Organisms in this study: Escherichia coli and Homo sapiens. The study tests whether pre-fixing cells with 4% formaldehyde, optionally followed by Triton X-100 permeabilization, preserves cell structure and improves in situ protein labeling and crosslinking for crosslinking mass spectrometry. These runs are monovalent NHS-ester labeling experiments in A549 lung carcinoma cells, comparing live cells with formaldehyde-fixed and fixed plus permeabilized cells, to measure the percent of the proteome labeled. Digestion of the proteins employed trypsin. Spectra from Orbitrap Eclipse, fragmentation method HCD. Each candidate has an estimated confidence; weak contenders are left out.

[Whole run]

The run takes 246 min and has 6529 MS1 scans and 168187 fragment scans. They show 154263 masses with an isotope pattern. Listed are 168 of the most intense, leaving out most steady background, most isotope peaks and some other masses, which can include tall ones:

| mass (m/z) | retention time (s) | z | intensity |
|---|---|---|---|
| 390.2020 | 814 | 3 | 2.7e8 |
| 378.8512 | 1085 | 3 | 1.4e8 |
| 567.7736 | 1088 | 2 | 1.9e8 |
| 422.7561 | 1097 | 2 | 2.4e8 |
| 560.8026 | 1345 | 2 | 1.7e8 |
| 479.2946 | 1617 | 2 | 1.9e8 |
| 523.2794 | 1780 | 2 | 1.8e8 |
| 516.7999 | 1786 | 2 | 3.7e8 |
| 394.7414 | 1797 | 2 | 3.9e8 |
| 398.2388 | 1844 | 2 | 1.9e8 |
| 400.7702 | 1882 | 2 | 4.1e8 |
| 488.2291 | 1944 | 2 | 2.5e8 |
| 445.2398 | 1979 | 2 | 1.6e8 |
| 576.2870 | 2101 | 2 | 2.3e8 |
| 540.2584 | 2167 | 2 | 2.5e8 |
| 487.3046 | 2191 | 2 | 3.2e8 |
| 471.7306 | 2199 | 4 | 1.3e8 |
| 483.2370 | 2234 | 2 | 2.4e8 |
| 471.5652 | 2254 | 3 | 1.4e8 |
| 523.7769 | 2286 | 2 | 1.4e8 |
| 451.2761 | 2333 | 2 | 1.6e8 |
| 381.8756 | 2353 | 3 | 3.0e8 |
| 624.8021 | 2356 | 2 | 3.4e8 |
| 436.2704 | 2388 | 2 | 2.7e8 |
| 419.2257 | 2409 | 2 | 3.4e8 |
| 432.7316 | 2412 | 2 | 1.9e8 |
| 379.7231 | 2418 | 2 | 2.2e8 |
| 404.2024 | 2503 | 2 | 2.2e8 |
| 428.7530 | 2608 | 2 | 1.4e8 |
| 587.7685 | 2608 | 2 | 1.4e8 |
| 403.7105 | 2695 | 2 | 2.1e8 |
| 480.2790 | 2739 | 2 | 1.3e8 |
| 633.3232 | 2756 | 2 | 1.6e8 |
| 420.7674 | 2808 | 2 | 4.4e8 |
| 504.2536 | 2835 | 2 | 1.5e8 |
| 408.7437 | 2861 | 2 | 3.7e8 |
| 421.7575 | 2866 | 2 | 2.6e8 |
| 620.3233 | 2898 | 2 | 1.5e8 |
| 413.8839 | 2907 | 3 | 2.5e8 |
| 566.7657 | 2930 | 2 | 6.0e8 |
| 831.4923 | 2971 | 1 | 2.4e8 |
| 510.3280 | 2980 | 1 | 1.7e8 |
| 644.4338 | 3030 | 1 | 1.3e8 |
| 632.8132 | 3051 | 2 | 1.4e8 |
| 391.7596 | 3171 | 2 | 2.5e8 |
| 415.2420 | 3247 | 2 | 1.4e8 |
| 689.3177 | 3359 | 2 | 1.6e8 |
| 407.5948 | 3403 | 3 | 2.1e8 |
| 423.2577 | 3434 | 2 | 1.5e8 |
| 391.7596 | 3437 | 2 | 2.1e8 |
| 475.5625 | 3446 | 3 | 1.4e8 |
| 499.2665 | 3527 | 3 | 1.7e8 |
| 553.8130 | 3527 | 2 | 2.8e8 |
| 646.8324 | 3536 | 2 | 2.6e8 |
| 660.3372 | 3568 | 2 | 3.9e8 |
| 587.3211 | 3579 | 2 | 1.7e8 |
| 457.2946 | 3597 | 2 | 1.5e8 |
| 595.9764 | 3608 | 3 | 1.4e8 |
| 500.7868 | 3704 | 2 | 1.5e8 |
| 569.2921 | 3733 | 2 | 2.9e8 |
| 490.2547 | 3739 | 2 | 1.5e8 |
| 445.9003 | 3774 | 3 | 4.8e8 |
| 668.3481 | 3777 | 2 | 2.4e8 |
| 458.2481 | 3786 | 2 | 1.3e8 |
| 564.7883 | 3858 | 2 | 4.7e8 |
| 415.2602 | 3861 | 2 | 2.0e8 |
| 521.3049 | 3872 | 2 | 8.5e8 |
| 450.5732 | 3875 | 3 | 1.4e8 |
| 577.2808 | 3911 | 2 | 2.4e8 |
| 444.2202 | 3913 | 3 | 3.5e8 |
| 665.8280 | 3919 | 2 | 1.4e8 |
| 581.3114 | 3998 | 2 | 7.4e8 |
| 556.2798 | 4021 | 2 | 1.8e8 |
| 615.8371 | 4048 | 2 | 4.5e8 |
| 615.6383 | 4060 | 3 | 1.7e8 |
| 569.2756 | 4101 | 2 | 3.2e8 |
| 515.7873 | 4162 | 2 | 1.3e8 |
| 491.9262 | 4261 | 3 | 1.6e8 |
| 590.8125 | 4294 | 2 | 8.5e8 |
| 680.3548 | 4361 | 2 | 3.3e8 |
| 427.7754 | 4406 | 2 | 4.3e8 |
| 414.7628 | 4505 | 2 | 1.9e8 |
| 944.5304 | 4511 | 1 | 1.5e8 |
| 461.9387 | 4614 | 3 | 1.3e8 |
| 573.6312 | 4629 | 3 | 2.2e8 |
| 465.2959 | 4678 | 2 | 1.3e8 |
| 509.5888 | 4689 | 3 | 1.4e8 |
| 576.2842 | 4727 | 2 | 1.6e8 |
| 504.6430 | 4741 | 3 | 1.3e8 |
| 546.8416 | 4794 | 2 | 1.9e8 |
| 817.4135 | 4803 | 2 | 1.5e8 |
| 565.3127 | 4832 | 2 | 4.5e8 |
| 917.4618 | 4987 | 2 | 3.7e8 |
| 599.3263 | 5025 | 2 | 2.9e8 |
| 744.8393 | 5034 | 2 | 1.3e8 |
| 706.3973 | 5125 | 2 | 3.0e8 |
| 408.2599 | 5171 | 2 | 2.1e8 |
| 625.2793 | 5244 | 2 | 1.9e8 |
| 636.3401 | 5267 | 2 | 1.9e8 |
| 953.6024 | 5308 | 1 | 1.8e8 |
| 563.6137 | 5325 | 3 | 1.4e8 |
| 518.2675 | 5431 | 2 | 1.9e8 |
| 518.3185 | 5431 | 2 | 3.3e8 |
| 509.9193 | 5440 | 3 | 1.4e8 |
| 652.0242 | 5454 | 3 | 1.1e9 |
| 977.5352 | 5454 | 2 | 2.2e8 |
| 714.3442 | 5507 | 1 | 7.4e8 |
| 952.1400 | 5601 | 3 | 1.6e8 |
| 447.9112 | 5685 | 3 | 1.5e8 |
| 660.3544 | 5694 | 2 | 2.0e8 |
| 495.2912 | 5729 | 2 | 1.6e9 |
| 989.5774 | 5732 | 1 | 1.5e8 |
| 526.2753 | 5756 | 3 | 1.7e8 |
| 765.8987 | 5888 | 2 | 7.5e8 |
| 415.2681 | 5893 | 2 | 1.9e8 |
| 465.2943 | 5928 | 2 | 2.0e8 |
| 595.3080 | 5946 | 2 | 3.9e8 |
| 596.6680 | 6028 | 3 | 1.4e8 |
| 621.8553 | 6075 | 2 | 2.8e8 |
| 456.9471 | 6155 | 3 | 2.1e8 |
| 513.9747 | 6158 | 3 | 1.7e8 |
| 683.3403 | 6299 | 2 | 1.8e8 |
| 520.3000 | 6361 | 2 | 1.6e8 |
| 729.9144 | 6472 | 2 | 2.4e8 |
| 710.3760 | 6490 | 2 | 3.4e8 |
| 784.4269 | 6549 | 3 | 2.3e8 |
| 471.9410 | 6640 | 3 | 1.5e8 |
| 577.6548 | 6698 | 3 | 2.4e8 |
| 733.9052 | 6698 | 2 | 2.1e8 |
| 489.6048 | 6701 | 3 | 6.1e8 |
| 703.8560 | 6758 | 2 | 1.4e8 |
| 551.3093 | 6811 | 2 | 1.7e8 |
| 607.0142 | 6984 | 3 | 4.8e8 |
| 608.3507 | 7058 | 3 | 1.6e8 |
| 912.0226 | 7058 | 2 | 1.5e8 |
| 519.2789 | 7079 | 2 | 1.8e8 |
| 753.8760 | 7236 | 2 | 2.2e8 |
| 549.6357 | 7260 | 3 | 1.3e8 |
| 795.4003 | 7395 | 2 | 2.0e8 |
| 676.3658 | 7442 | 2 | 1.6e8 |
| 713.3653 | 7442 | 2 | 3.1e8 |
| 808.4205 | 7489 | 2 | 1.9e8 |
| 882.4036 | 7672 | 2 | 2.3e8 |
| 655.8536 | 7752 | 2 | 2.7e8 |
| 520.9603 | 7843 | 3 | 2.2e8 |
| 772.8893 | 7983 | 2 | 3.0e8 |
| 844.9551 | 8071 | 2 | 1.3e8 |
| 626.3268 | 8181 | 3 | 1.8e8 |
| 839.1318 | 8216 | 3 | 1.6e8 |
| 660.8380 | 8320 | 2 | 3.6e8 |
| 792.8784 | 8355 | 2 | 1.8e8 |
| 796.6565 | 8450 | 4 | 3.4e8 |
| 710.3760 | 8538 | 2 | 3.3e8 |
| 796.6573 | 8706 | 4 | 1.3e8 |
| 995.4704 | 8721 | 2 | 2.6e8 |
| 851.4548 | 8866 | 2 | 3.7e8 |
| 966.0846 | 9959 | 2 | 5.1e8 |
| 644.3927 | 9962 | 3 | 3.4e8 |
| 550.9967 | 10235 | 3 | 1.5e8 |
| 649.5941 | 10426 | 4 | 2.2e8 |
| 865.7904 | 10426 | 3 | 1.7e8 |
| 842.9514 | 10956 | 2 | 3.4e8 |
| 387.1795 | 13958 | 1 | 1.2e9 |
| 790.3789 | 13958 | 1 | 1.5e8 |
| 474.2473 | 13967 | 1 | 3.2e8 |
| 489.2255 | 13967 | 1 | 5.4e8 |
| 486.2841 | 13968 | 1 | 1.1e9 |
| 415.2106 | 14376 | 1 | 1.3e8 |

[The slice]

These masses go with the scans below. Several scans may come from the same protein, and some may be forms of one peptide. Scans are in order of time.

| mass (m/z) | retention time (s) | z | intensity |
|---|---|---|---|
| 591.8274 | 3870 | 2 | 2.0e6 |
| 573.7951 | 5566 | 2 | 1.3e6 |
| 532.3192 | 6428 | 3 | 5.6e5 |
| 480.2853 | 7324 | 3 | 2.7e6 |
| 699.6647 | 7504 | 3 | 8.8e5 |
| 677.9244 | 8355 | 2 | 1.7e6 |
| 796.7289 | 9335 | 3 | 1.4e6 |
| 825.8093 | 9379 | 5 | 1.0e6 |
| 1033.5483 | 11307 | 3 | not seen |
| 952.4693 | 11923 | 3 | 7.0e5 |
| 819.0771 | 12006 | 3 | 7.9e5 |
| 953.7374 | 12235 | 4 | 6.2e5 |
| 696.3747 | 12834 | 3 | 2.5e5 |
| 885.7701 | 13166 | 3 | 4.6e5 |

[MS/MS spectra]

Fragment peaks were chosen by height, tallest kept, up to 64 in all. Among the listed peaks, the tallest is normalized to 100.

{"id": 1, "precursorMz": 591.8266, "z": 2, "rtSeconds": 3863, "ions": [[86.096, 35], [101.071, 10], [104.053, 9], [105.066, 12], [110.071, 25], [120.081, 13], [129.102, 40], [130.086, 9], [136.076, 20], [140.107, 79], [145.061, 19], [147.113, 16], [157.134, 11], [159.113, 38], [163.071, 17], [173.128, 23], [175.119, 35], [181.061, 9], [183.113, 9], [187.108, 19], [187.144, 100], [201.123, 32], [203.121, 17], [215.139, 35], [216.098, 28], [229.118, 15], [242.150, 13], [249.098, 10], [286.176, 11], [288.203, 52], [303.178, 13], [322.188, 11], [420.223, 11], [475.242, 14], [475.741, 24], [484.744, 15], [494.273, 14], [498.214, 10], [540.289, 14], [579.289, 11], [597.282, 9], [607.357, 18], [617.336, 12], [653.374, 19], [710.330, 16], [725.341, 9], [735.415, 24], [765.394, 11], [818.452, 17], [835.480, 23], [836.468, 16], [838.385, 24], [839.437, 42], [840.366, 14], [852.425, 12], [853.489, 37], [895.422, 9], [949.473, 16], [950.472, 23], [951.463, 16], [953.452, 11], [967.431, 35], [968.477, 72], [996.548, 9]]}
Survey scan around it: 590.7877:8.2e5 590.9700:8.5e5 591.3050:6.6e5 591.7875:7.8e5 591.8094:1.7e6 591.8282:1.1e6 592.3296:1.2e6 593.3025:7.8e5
Ion assignments:
86.10 immonium L/I
101.07 immonium Q
110.07 immonium H
145.06 y2-18
159.11 a2
163.07 y2
187.11 b2
494.27 b5
607.36 b6
735.42 b7
818.45 b8-18
836.47 b8
996.55 y9
Assignment: SVIGHLQTK[+56.0262]GS, probability 75%

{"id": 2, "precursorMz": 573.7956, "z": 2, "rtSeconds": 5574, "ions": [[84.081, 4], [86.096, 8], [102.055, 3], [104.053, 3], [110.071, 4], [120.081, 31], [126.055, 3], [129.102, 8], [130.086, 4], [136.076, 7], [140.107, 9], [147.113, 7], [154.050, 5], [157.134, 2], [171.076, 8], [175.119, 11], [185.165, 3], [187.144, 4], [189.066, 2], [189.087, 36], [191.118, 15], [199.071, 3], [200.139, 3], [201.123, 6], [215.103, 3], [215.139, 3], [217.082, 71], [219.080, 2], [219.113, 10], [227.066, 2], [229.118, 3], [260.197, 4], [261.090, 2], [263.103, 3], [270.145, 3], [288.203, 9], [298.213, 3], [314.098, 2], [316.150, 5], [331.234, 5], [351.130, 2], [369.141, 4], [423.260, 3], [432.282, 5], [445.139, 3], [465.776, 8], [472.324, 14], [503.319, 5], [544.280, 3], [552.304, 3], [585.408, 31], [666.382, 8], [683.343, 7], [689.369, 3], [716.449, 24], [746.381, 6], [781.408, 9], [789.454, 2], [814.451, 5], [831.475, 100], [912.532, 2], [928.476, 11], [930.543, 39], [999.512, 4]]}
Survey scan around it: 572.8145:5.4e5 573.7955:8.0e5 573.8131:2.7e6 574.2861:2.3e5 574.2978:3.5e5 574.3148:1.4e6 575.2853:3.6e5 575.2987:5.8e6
Ion assignments:
84.08 immonium K-17
120.08 immonium F
129.10 y1-18
130.09 y1-17
136.08 immonium Y
147.11 y1
191.12 a2
219.11 b2
331.23 y2
432.28 y3
503.32 y4
666.38 y5
781.41 y6
928.48 y7
999.51 y8
Assignment: FAFDYATK[+56.0262]K, probability 75%

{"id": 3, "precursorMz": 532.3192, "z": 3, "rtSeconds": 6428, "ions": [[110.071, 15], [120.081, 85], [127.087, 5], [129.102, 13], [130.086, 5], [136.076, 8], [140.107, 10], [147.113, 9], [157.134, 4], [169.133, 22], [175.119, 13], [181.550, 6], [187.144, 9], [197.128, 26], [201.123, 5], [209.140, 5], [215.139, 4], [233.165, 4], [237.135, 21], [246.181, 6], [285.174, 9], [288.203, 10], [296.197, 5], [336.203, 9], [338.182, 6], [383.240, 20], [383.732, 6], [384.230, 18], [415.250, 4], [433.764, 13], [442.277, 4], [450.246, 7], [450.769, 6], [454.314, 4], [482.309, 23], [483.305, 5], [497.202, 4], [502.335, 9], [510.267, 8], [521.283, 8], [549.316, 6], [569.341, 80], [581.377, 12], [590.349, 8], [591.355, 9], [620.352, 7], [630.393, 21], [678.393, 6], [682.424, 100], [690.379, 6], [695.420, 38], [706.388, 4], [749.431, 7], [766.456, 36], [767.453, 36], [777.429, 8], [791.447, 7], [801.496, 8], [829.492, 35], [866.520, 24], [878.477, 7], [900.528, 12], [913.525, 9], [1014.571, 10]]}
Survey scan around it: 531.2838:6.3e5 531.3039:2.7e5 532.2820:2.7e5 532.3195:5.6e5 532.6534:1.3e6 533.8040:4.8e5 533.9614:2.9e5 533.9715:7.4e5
Ion assignments:
110.07 immonium H
120.08 immonium F
129.10 y1-18
130.09 y1-17
147.11 y1
209.14 int VH-28
237.14 int VH
246.18 y2
285.17 b4^2
336.20 int VVH
383.24 y3
383.73 y7^2
415.25 b6^2
450.25 int NVVH
450.77 b7^2
454.31 b3
482.31 y4
569.34 b4
581.38 y5
678.39 y6-17
682.42 b5
695.42 y6
749.43 y7-17
766.46 y7
801.50 a6
829.49 b6
900.53 b7
913.53 y8
1014.57 b8
Assignment: RK[+56.0262]LDLFANVVHVK, probability 90%

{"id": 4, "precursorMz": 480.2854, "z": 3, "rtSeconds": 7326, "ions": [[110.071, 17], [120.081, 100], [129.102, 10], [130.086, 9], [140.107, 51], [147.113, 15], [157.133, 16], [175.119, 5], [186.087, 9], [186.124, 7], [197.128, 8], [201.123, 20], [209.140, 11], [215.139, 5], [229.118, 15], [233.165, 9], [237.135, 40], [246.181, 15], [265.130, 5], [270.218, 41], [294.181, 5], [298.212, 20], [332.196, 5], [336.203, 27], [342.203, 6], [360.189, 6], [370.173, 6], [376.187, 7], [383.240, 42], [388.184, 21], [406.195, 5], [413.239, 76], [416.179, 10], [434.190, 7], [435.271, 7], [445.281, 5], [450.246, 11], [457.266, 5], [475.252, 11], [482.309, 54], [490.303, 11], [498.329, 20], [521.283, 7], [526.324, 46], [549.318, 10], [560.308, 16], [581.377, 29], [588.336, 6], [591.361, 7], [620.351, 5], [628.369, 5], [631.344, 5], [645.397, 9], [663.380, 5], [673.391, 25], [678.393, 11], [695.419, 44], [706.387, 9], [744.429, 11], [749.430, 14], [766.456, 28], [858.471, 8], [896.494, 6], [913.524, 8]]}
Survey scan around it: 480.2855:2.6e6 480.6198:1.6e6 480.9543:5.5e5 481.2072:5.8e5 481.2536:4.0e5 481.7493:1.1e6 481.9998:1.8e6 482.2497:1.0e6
Against scan 3, the neutral mass is about 156.10 Da lighter. Recurring here: scan 3's y1, y2, y3, y4, y5, y6, y7 and y8. Shifted by that mass: scan 3's b3 to 298.21 (b2 here), b4 to 413.24 (b3 here), b5 to 526.32 (b4 here), b6 to 673.39 (b5 here), b7 to 744.43 (b6 here).
Ion assignments:
110.07 immonium H
120.08 immonium F
129.10 y1-18
130.09 y1-17
147.11 y1
157.13 a1
186.09 int AN
201.12 int LD-28
209.14 int VH-28
229.12 int LD
237.14 int VH
246.18 y2
270.22 a2
298.21 b2
332.20 int LFA
336.20 int VVH
342.20 int LDL
376.19 int DLF
383.24 y3
413.24 b3
435.27 int VVHV
450.25 int NVVH
457.27 y8^2
482.31 y4
498.33 a4
526.32 b4
581.38 y5
588.34 b10-18^2
645.40 a5
673.39 b5
678.39 y6-17
695.42 y6
744.43 b6
749.43 y7-17
766.46 y7
858.47 b7
896.49 y8-17
913.52 y8
Assignment: K[+56.0262]LDLFANVVHVK, probability 55%; or [+56.0262]-KLDLFANVVHVK, probability 35%

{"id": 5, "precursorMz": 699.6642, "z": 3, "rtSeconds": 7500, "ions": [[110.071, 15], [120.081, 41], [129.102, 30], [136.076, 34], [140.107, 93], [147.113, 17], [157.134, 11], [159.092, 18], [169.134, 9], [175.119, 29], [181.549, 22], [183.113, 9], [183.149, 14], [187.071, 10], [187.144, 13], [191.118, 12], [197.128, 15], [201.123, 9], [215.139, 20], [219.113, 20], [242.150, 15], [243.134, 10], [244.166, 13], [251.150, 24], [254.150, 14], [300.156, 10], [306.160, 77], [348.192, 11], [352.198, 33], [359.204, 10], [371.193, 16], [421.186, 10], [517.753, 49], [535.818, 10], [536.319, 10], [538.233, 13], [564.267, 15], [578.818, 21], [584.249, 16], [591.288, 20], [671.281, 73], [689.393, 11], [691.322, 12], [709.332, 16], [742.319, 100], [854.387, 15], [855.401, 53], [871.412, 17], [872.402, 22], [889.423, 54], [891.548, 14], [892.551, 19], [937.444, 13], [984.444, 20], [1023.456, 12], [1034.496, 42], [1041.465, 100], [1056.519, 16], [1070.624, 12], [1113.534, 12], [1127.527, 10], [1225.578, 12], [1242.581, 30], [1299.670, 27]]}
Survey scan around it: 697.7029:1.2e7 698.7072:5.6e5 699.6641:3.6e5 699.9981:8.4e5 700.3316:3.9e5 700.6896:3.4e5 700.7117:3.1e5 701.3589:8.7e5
Ion assignments:
110.07 immonium H
136.08 immonium Y
175.12 y1
187.07 int GE
215.14 int EL-28
242.15 int K[+56.0262]G
243.13 int EL
251.15 b2
300.16 int GEL
306.16 y2
348.19 int YK[+56.0262]
352.20 b3
371.19 int K[+56.0262]GE
421.19 y3
584.25 y4
671.28 y5
691.32 b6-18
709.33 b6
742.32 y6
854.39 b7-18
855.40 y7
872.40 b7
984.44 y8
1023.46 y9-18
1041.47 y9
1056.52 b8
1113.53 b9
1225.58 y10
1242.58 b10
Assignment: IHTPMEYK[+56.0262]GELASYDMR, probability 90%

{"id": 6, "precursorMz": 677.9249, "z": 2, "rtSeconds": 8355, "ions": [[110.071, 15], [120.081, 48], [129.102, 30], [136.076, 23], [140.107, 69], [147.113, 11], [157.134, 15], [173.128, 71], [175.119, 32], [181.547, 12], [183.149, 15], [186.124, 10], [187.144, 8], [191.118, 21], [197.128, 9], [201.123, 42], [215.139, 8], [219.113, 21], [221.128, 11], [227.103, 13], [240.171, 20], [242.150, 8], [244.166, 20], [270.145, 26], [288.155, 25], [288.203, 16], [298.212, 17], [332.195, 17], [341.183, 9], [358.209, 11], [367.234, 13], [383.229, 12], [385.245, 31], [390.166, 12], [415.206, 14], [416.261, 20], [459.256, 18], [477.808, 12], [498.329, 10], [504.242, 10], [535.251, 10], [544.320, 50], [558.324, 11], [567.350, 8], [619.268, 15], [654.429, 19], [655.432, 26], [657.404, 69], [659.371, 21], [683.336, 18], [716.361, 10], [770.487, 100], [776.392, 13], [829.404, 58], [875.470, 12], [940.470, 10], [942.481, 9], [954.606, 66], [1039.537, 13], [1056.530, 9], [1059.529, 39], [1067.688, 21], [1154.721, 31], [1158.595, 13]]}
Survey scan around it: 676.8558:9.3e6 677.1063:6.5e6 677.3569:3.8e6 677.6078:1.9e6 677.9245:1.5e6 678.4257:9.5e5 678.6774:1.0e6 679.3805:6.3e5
Ion assignments:
173.13 a2
175.12 y1
201.12 b2
242.15 int IQ
270.15 b3-18
288.16 b3
288.20 y2
298.21 int LK[+56.0262]
367.23 int SLK[+56.0262]-18
383.23 b4-18
385.25 int SLK[+56.0262]
416.26 y3
477.81 y7^2
498.33 int LSLK[+56.0262]
544.32 y4
567.35 b5-18
657.40 y5
770.49 y6
954.61 y7
1067.69 y8
1154.72 y9
Assignment: SLSLK[+56.0262]LIQQLR, probability 90%

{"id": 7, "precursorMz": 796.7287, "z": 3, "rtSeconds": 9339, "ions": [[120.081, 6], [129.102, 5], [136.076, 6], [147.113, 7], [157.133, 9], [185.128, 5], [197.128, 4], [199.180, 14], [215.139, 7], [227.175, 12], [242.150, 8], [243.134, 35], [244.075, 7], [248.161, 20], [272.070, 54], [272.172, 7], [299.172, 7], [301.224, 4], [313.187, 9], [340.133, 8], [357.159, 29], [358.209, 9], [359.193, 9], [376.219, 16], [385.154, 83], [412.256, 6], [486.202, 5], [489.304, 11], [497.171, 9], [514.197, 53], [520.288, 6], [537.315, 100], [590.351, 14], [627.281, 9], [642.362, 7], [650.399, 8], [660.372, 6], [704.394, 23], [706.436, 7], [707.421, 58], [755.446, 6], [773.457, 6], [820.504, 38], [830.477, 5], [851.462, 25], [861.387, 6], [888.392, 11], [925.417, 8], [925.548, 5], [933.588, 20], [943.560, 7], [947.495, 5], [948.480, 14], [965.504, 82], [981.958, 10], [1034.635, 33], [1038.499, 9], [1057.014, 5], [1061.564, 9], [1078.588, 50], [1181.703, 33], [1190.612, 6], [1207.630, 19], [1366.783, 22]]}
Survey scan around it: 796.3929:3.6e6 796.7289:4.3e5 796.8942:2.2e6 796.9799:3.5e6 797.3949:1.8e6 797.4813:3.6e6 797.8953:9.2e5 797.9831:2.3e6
Ion assignments:
120.08 immonium F
129.10 y1-18
136.08 immonium Y
147.11 y1
157.13 a2
185.13 b2
313.19 b3
861.39 y13^2
925.42 y14^2
981.96 y15^2
1038.50 y16^2
1057.01 b17^2
Assignment: ALQLLQMYYEGRFPC[+57.0215]LEEK, probability 90%
Further peaks fit a co-eluting peptide: LLGQFTLIGIPPAPR, charge 2, m/z 796.98; its peaks: b2 227.18, y2 272.17, b4 412.26, y5 537.32, y6 650.40, b6 660.37, y7 707.42, b7 773.46, y8 820.50, y9 933.59, b9 943.56, y10 1034.64, y11 1181.70, y13 1366.78

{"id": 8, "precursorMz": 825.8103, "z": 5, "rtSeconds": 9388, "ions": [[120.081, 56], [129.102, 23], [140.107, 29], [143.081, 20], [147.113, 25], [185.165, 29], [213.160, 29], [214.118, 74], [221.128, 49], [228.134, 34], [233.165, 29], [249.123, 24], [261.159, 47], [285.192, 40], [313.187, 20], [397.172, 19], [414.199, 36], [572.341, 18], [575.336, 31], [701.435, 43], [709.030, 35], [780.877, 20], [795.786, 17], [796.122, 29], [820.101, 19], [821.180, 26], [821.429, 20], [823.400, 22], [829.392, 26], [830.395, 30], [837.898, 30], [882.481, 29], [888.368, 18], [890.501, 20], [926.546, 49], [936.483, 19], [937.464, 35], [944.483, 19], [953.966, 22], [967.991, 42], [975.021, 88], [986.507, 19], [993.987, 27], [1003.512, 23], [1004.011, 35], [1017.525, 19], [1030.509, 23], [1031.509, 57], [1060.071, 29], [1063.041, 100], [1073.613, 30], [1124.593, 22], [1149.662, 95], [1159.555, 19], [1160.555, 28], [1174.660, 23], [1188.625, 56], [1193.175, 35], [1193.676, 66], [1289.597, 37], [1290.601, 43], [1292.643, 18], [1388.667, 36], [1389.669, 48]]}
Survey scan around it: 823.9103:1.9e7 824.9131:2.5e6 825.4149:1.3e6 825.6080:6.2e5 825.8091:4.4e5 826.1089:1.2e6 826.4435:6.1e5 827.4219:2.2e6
Ion assignments:
120.08 immonium F
129.10 y1-18
143.08 b2
147.11 y1
214.12 b3
261.16 y2
285.19 a4
313.19 b4
823.40 y7
936.48 y8
967.99 y16^2
993.99 b18^2
1003.51 y17^2
1004.01 y17^2 M+1
1031.51 precursor^4
1292.64 y11
Assignment: AAAVPVEFQEHHLSEVQNMASEEK[+56.0262]LEQVLSSMKENK picked at isotope +2, probability 40%

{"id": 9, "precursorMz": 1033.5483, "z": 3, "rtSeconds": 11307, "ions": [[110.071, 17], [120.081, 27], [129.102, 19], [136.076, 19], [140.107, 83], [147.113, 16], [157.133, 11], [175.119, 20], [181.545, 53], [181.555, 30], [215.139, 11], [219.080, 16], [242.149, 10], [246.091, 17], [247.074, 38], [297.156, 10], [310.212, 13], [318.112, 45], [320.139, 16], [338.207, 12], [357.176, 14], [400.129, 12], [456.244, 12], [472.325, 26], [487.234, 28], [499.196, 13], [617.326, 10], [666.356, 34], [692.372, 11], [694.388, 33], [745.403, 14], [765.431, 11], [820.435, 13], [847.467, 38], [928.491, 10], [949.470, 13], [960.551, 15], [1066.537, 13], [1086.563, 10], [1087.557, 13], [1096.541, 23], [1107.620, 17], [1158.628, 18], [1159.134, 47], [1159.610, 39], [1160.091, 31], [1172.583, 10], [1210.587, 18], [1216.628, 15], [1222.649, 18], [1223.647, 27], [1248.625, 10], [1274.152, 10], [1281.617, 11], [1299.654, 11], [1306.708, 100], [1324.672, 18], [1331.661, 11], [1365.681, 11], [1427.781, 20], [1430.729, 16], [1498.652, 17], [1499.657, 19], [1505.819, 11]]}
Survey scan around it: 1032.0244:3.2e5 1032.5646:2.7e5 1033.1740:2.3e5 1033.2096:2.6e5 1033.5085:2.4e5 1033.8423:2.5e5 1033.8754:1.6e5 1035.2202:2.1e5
Ion assignments:
120.08 immonium F
136.08 immonium Y
175.12 y1
246.09 b2
297.16 int PAQ
472.33 y3
487.23 b4
847.47 y6
960.55 y7
1107.62 y8
1158.63 y19^2
1159.13 y19^2 M+1
1306.71 y22^2
Assignment: NMGK[+56.0262]PAQPALSREELEALFLPYDLK[+56.0262]R, probability 40%

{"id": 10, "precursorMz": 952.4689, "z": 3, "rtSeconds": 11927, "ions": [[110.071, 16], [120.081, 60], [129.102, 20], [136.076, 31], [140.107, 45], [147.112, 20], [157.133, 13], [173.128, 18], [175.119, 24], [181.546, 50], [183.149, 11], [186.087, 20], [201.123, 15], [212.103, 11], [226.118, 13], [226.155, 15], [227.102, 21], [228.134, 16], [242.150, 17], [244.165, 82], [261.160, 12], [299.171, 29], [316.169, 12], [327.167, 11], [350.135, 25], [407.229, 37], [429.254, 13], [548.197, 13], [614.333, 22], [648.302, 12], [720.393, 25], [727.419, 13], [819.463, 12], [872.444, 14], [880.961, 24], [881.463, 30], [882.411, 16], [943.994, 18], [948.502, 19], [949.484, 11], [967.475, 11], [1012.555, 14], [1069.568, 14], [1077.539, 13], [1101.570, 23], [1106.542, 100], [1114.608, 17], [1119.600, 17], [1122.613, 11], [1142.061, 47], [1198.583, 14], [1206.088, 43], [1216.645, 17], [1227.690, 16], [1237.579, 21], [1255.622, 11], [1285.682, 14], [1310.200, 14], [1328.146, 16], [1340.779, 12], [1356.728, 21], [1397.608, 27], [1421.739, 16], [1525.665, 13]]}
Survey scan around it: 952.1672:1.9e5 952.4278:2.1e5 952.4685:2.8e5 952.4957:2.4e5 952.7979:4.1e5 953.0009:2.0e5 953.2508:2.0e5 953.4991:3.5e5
Ion assignments:
120.08 immonium F
129.10 y1-18
136.08 immonium Y
147.11 y1
186.09 b2
226.16 y2-18
244.17 y2
299.17 b3
407.23 y3
429.25 int IMK[+56.0262]
614.33 b5
720.39 y6
727.42 b6
819.46 y7
948.50 y8
1069.57 b10
1077.54 y9
1216.65 b11
1237.58 y10
1397.61 y11
1525.67 y12
Assignment: ANIMK[+56.0262]LGDGLFLQC[+57.0215]C[+57.0215]EEVAELYPK picked at isotope +1, probability 90%

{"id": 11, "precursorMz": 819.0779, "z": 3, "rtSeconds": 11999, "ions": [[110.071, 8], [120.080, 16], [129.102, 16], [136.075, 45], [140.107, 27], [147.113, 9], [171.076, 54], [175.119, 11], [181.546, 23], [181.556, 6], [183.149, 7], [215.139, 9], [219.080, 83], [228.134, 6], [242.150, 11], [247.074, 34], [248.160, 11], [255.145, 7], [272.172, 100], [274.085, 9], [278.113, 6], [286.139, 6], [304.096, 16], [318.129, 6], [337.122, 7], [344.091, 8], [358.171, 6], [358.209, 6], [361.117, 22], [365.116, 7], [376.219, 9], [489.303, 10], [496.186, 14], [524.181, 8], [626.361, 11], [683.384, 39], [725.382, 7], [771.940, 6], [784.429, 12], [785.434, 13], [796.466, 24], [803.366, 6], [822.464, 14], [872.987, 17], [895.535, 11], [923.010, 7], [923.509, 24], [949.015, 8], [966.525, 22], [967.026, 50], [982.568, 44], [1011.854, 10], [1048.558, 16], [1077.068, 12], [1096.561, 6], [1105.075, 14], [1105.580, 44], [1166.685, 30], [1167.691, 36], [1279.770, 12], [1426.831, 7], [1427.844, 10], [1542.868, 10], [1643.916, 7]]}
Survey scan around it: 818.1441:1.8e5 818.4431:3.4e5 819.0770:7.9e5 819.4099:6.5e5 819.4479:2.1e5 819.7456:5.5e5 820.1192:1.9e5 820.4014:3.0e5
Ion assignments:
110.07 immonium H
120.08 immonium F
129.10 y1-18
136.08 immonium Y
147.11 y1
219.08 a2
242.15 int LQ
247.07 b2
248.16 y2
278.11 int GGY
304.10 b3
318.13 int TTD
358.21 y3-18
361.12 b4
376.22 y3
489.30 y4
496.19 a5
524.18 b5
626.36 y5
683.38 y6
796.47 y7
895.54 y8
923.01 y16^2
966.53 y17^2
967.03 y17^2 M+1
982.57 y9
1096.56 y20-17^2
1105.08 y20^2
1166.69 y10
1167.69 y10 M+1
1279.77 y11
1426.83 y12
1427.84 y12 M+1
Assignment: DMGGYSTTTDFIK[+56.0262]SVIGHLQTK, probability 90%

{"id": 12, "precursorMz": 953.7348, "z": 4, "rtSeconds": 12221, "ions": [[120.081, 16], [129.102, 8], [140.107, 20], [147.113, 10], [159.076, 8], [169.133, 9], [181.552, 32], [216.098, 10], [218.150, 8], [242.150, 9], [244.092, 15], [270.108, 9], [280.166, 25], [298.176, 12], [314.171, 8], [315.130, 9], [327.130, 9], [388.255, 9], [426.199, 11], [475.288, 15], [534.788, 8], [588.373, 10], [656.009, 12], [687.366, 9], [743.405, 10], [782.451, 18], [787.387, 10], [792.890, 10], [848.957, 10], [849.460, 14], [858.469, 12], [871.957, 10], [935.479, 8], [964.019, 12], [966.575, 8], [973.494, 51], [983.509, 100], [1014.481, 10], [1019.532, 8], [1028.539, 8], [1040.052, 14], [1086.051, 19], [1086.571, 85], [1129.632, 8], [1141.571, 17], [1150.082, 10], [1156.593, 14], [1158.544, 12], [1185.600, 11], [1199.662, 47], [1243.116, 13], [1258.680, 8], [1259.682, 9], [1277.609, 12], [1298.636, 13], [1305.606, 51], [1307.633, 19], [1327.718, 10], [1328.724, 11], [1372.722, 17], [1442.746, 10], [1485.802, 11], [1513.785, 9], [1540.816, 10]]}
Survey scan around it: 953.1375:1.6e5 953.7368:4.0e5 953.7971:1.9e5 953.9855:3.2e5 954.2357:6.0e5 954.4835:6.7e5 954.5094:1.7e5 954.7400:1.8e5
Ion assignments: -
Assignment: not identified

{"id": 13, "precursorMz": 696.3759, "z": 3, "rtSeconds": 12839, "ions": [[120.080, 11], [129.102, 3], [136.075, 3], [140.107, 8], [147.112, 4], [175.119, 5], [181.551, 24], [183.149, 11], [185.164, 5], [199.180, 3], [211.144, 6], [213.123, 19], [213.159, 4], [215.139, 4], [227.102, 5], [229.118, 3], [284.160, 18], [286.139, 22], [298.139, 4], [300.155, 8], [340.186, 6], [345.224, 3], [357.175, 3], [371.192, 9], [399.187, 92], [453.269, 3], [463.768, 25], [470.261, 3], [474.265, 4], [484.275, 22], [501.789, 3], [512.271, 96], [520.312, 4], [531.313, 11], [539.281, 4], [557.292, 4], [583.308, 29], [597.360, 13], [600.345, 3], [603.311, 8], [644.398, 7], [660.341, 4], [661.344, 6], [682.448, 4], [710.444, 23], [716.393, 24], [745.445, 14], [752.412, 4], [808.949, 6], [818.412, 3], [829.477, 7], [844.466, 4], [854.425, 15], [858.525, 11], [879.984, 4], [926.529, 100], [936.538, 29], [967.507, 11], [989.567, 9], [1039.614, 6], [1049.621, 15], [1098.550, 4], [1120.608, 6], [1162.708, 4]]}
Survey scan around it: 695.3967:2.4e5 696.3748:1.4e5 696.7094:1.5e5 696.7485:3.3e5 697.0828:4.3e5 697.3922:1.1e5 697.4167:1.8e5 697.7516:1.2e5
Ion assignments:
129.10 y1-18
147.11 y1
357.18 b3
470.26 b4
531.31 y5
539.28 b5-18
557.29 b5
644.40 y6
745.45 y7
854.43 b8
858.53 y8
967.51 b9
989.57 y9
1098.55 b10
1120.61 y10
Assignment: K[+56.0262]GDLSPAELMMLTIGDVIK, probability 40%

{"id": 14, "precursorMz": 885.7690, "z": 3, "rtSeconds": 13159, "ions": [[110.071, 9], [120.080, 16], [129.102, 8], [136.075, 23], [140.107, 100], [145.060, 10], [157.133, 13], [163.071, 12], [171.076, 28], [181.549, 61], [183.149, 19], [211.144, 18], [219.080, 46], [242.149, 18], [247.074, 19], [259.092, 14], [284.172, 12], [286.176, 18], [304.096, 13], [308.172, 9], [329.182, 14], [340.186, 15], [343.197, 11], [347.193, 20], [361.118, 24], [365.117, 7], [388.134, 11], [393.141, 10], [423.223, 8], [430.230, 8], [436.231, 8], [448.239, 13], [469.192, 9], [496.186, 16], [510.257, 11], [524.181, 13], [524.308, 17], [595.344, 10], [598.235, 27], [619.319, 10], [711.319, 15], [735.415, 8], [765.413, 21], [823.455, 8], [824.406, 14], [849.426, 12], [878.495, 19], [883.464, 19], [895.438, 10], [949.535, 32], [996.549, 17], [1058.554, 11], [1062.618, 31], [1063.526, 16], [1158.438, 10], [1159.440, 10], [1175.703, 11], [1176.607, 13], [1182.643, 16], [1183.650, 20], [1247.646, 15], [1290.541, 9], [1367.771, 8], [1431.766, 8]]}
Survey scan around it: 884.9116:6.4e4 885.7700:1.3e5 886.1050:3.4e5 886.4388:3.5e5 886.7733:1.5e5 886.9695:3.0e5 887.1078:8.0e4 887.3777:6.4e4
Ion assignments:
110.07 immonium H
120.08 immonium F
136.08 immonium Y
145.06 y2-18
163.07 y2
219.08 a2
247.07 b2
304.10 b3
308.17 int IGH
329.18 y3-18
343.20 int LQT
347.19 y3
361.12 b4
430.23 y4-18
436.23 int GHLQ
448.24 y4
496.19 a5
524.18 b5
883.46 y8
996.55 y9
1158.44 b11-18
1159.44 b11-18 M+1
1176.61 y21^2
1182.64 y11
1183.65 y11 M+1
Assignment: DMGGYSTTTDFIK[+56.0262]SVIGHLQTK[+56.0262]GS, probability 35%

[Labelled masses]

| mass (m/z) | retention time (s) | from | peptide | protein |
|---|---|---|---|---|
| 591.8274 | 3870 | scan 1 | SVIGHLQTK[+56.0262]GS (uncertain) | IDH3B, if the peptide is right |
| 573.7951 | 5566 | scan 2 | FAFDYATK[+56.0262]K (uncertain) | IDH3B, if the peptide is right |
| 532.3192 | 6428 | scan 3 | RK[+56.0262]LDLFANVVHVK | IDH3B |
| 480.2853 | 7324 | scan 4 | K[+56.0262]LDLFANVVHVK (site uncertain) | IDH3B |
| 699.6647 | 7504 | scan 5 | IHTPMEYK[+56.0262]GELASYDMR | IDH3B |
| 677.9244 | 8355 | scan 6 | SLSLK[+56.0262]LIQQLR | NAT10 |
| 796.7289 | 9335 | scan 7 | ALQLLQMYYEGRFPC[+57.0215]LEEK | NAT10 |
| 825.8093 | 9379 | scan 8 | AAAVPVEFQEHHLSEVQNMASEEK[+56.0262]LEQVLSSMKENK picked at isotope +2 (only a guess) | IDH3B, if the peptide is right |
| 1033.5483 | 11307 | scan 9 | NMGK[+56.0262]PAQPALSREELEALFLPYDLK[+56.0262]R (only a guess) | NAT10, if the peptide is right |
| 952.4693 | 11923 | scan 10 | ANIMK[+56.0262]LGDGLFLQC[+57.0215]C[+57.0215]EEVAELYPK picked at isotope +1 | IDH3B |
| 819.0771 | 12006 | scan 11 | DMGGYSTTTDFIK[+56.0262]SVIGHLQTK | IDH3B |
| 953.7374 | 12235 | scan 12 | unassigned | - |
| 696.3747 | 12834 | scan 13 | K[+56.0262]GDLSPAELMMLTIGDVIK (only a guess) | ELP3, if the peptide is right |
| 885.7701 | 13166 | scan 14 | DMGGYSTTTDFIK[+56.0262]SVIGHLQTK[+56.0262]GS (only a guess) | IDH3B, if the peptide is right |

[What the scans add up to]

- Scans 3, 4, 5, 10 and 11: 5 peptides of Isocitrate dehydrogenase [NAD] subunit beta, mitochondrial (IDH3B, O43837). These scans cover residues 115-131, 134-146, 219-242 and 362-383 of its 385 residues. Scans 1, 2, 8 and 14 may belong here too.
- Scans 6 and 7: 2 peptides of RNA cytidine acetyltransferase (NAT10, Q9H0A0). These scans cover residues 422-432 and 644-662 of its 1025 residues. Scan 9 may belong here too.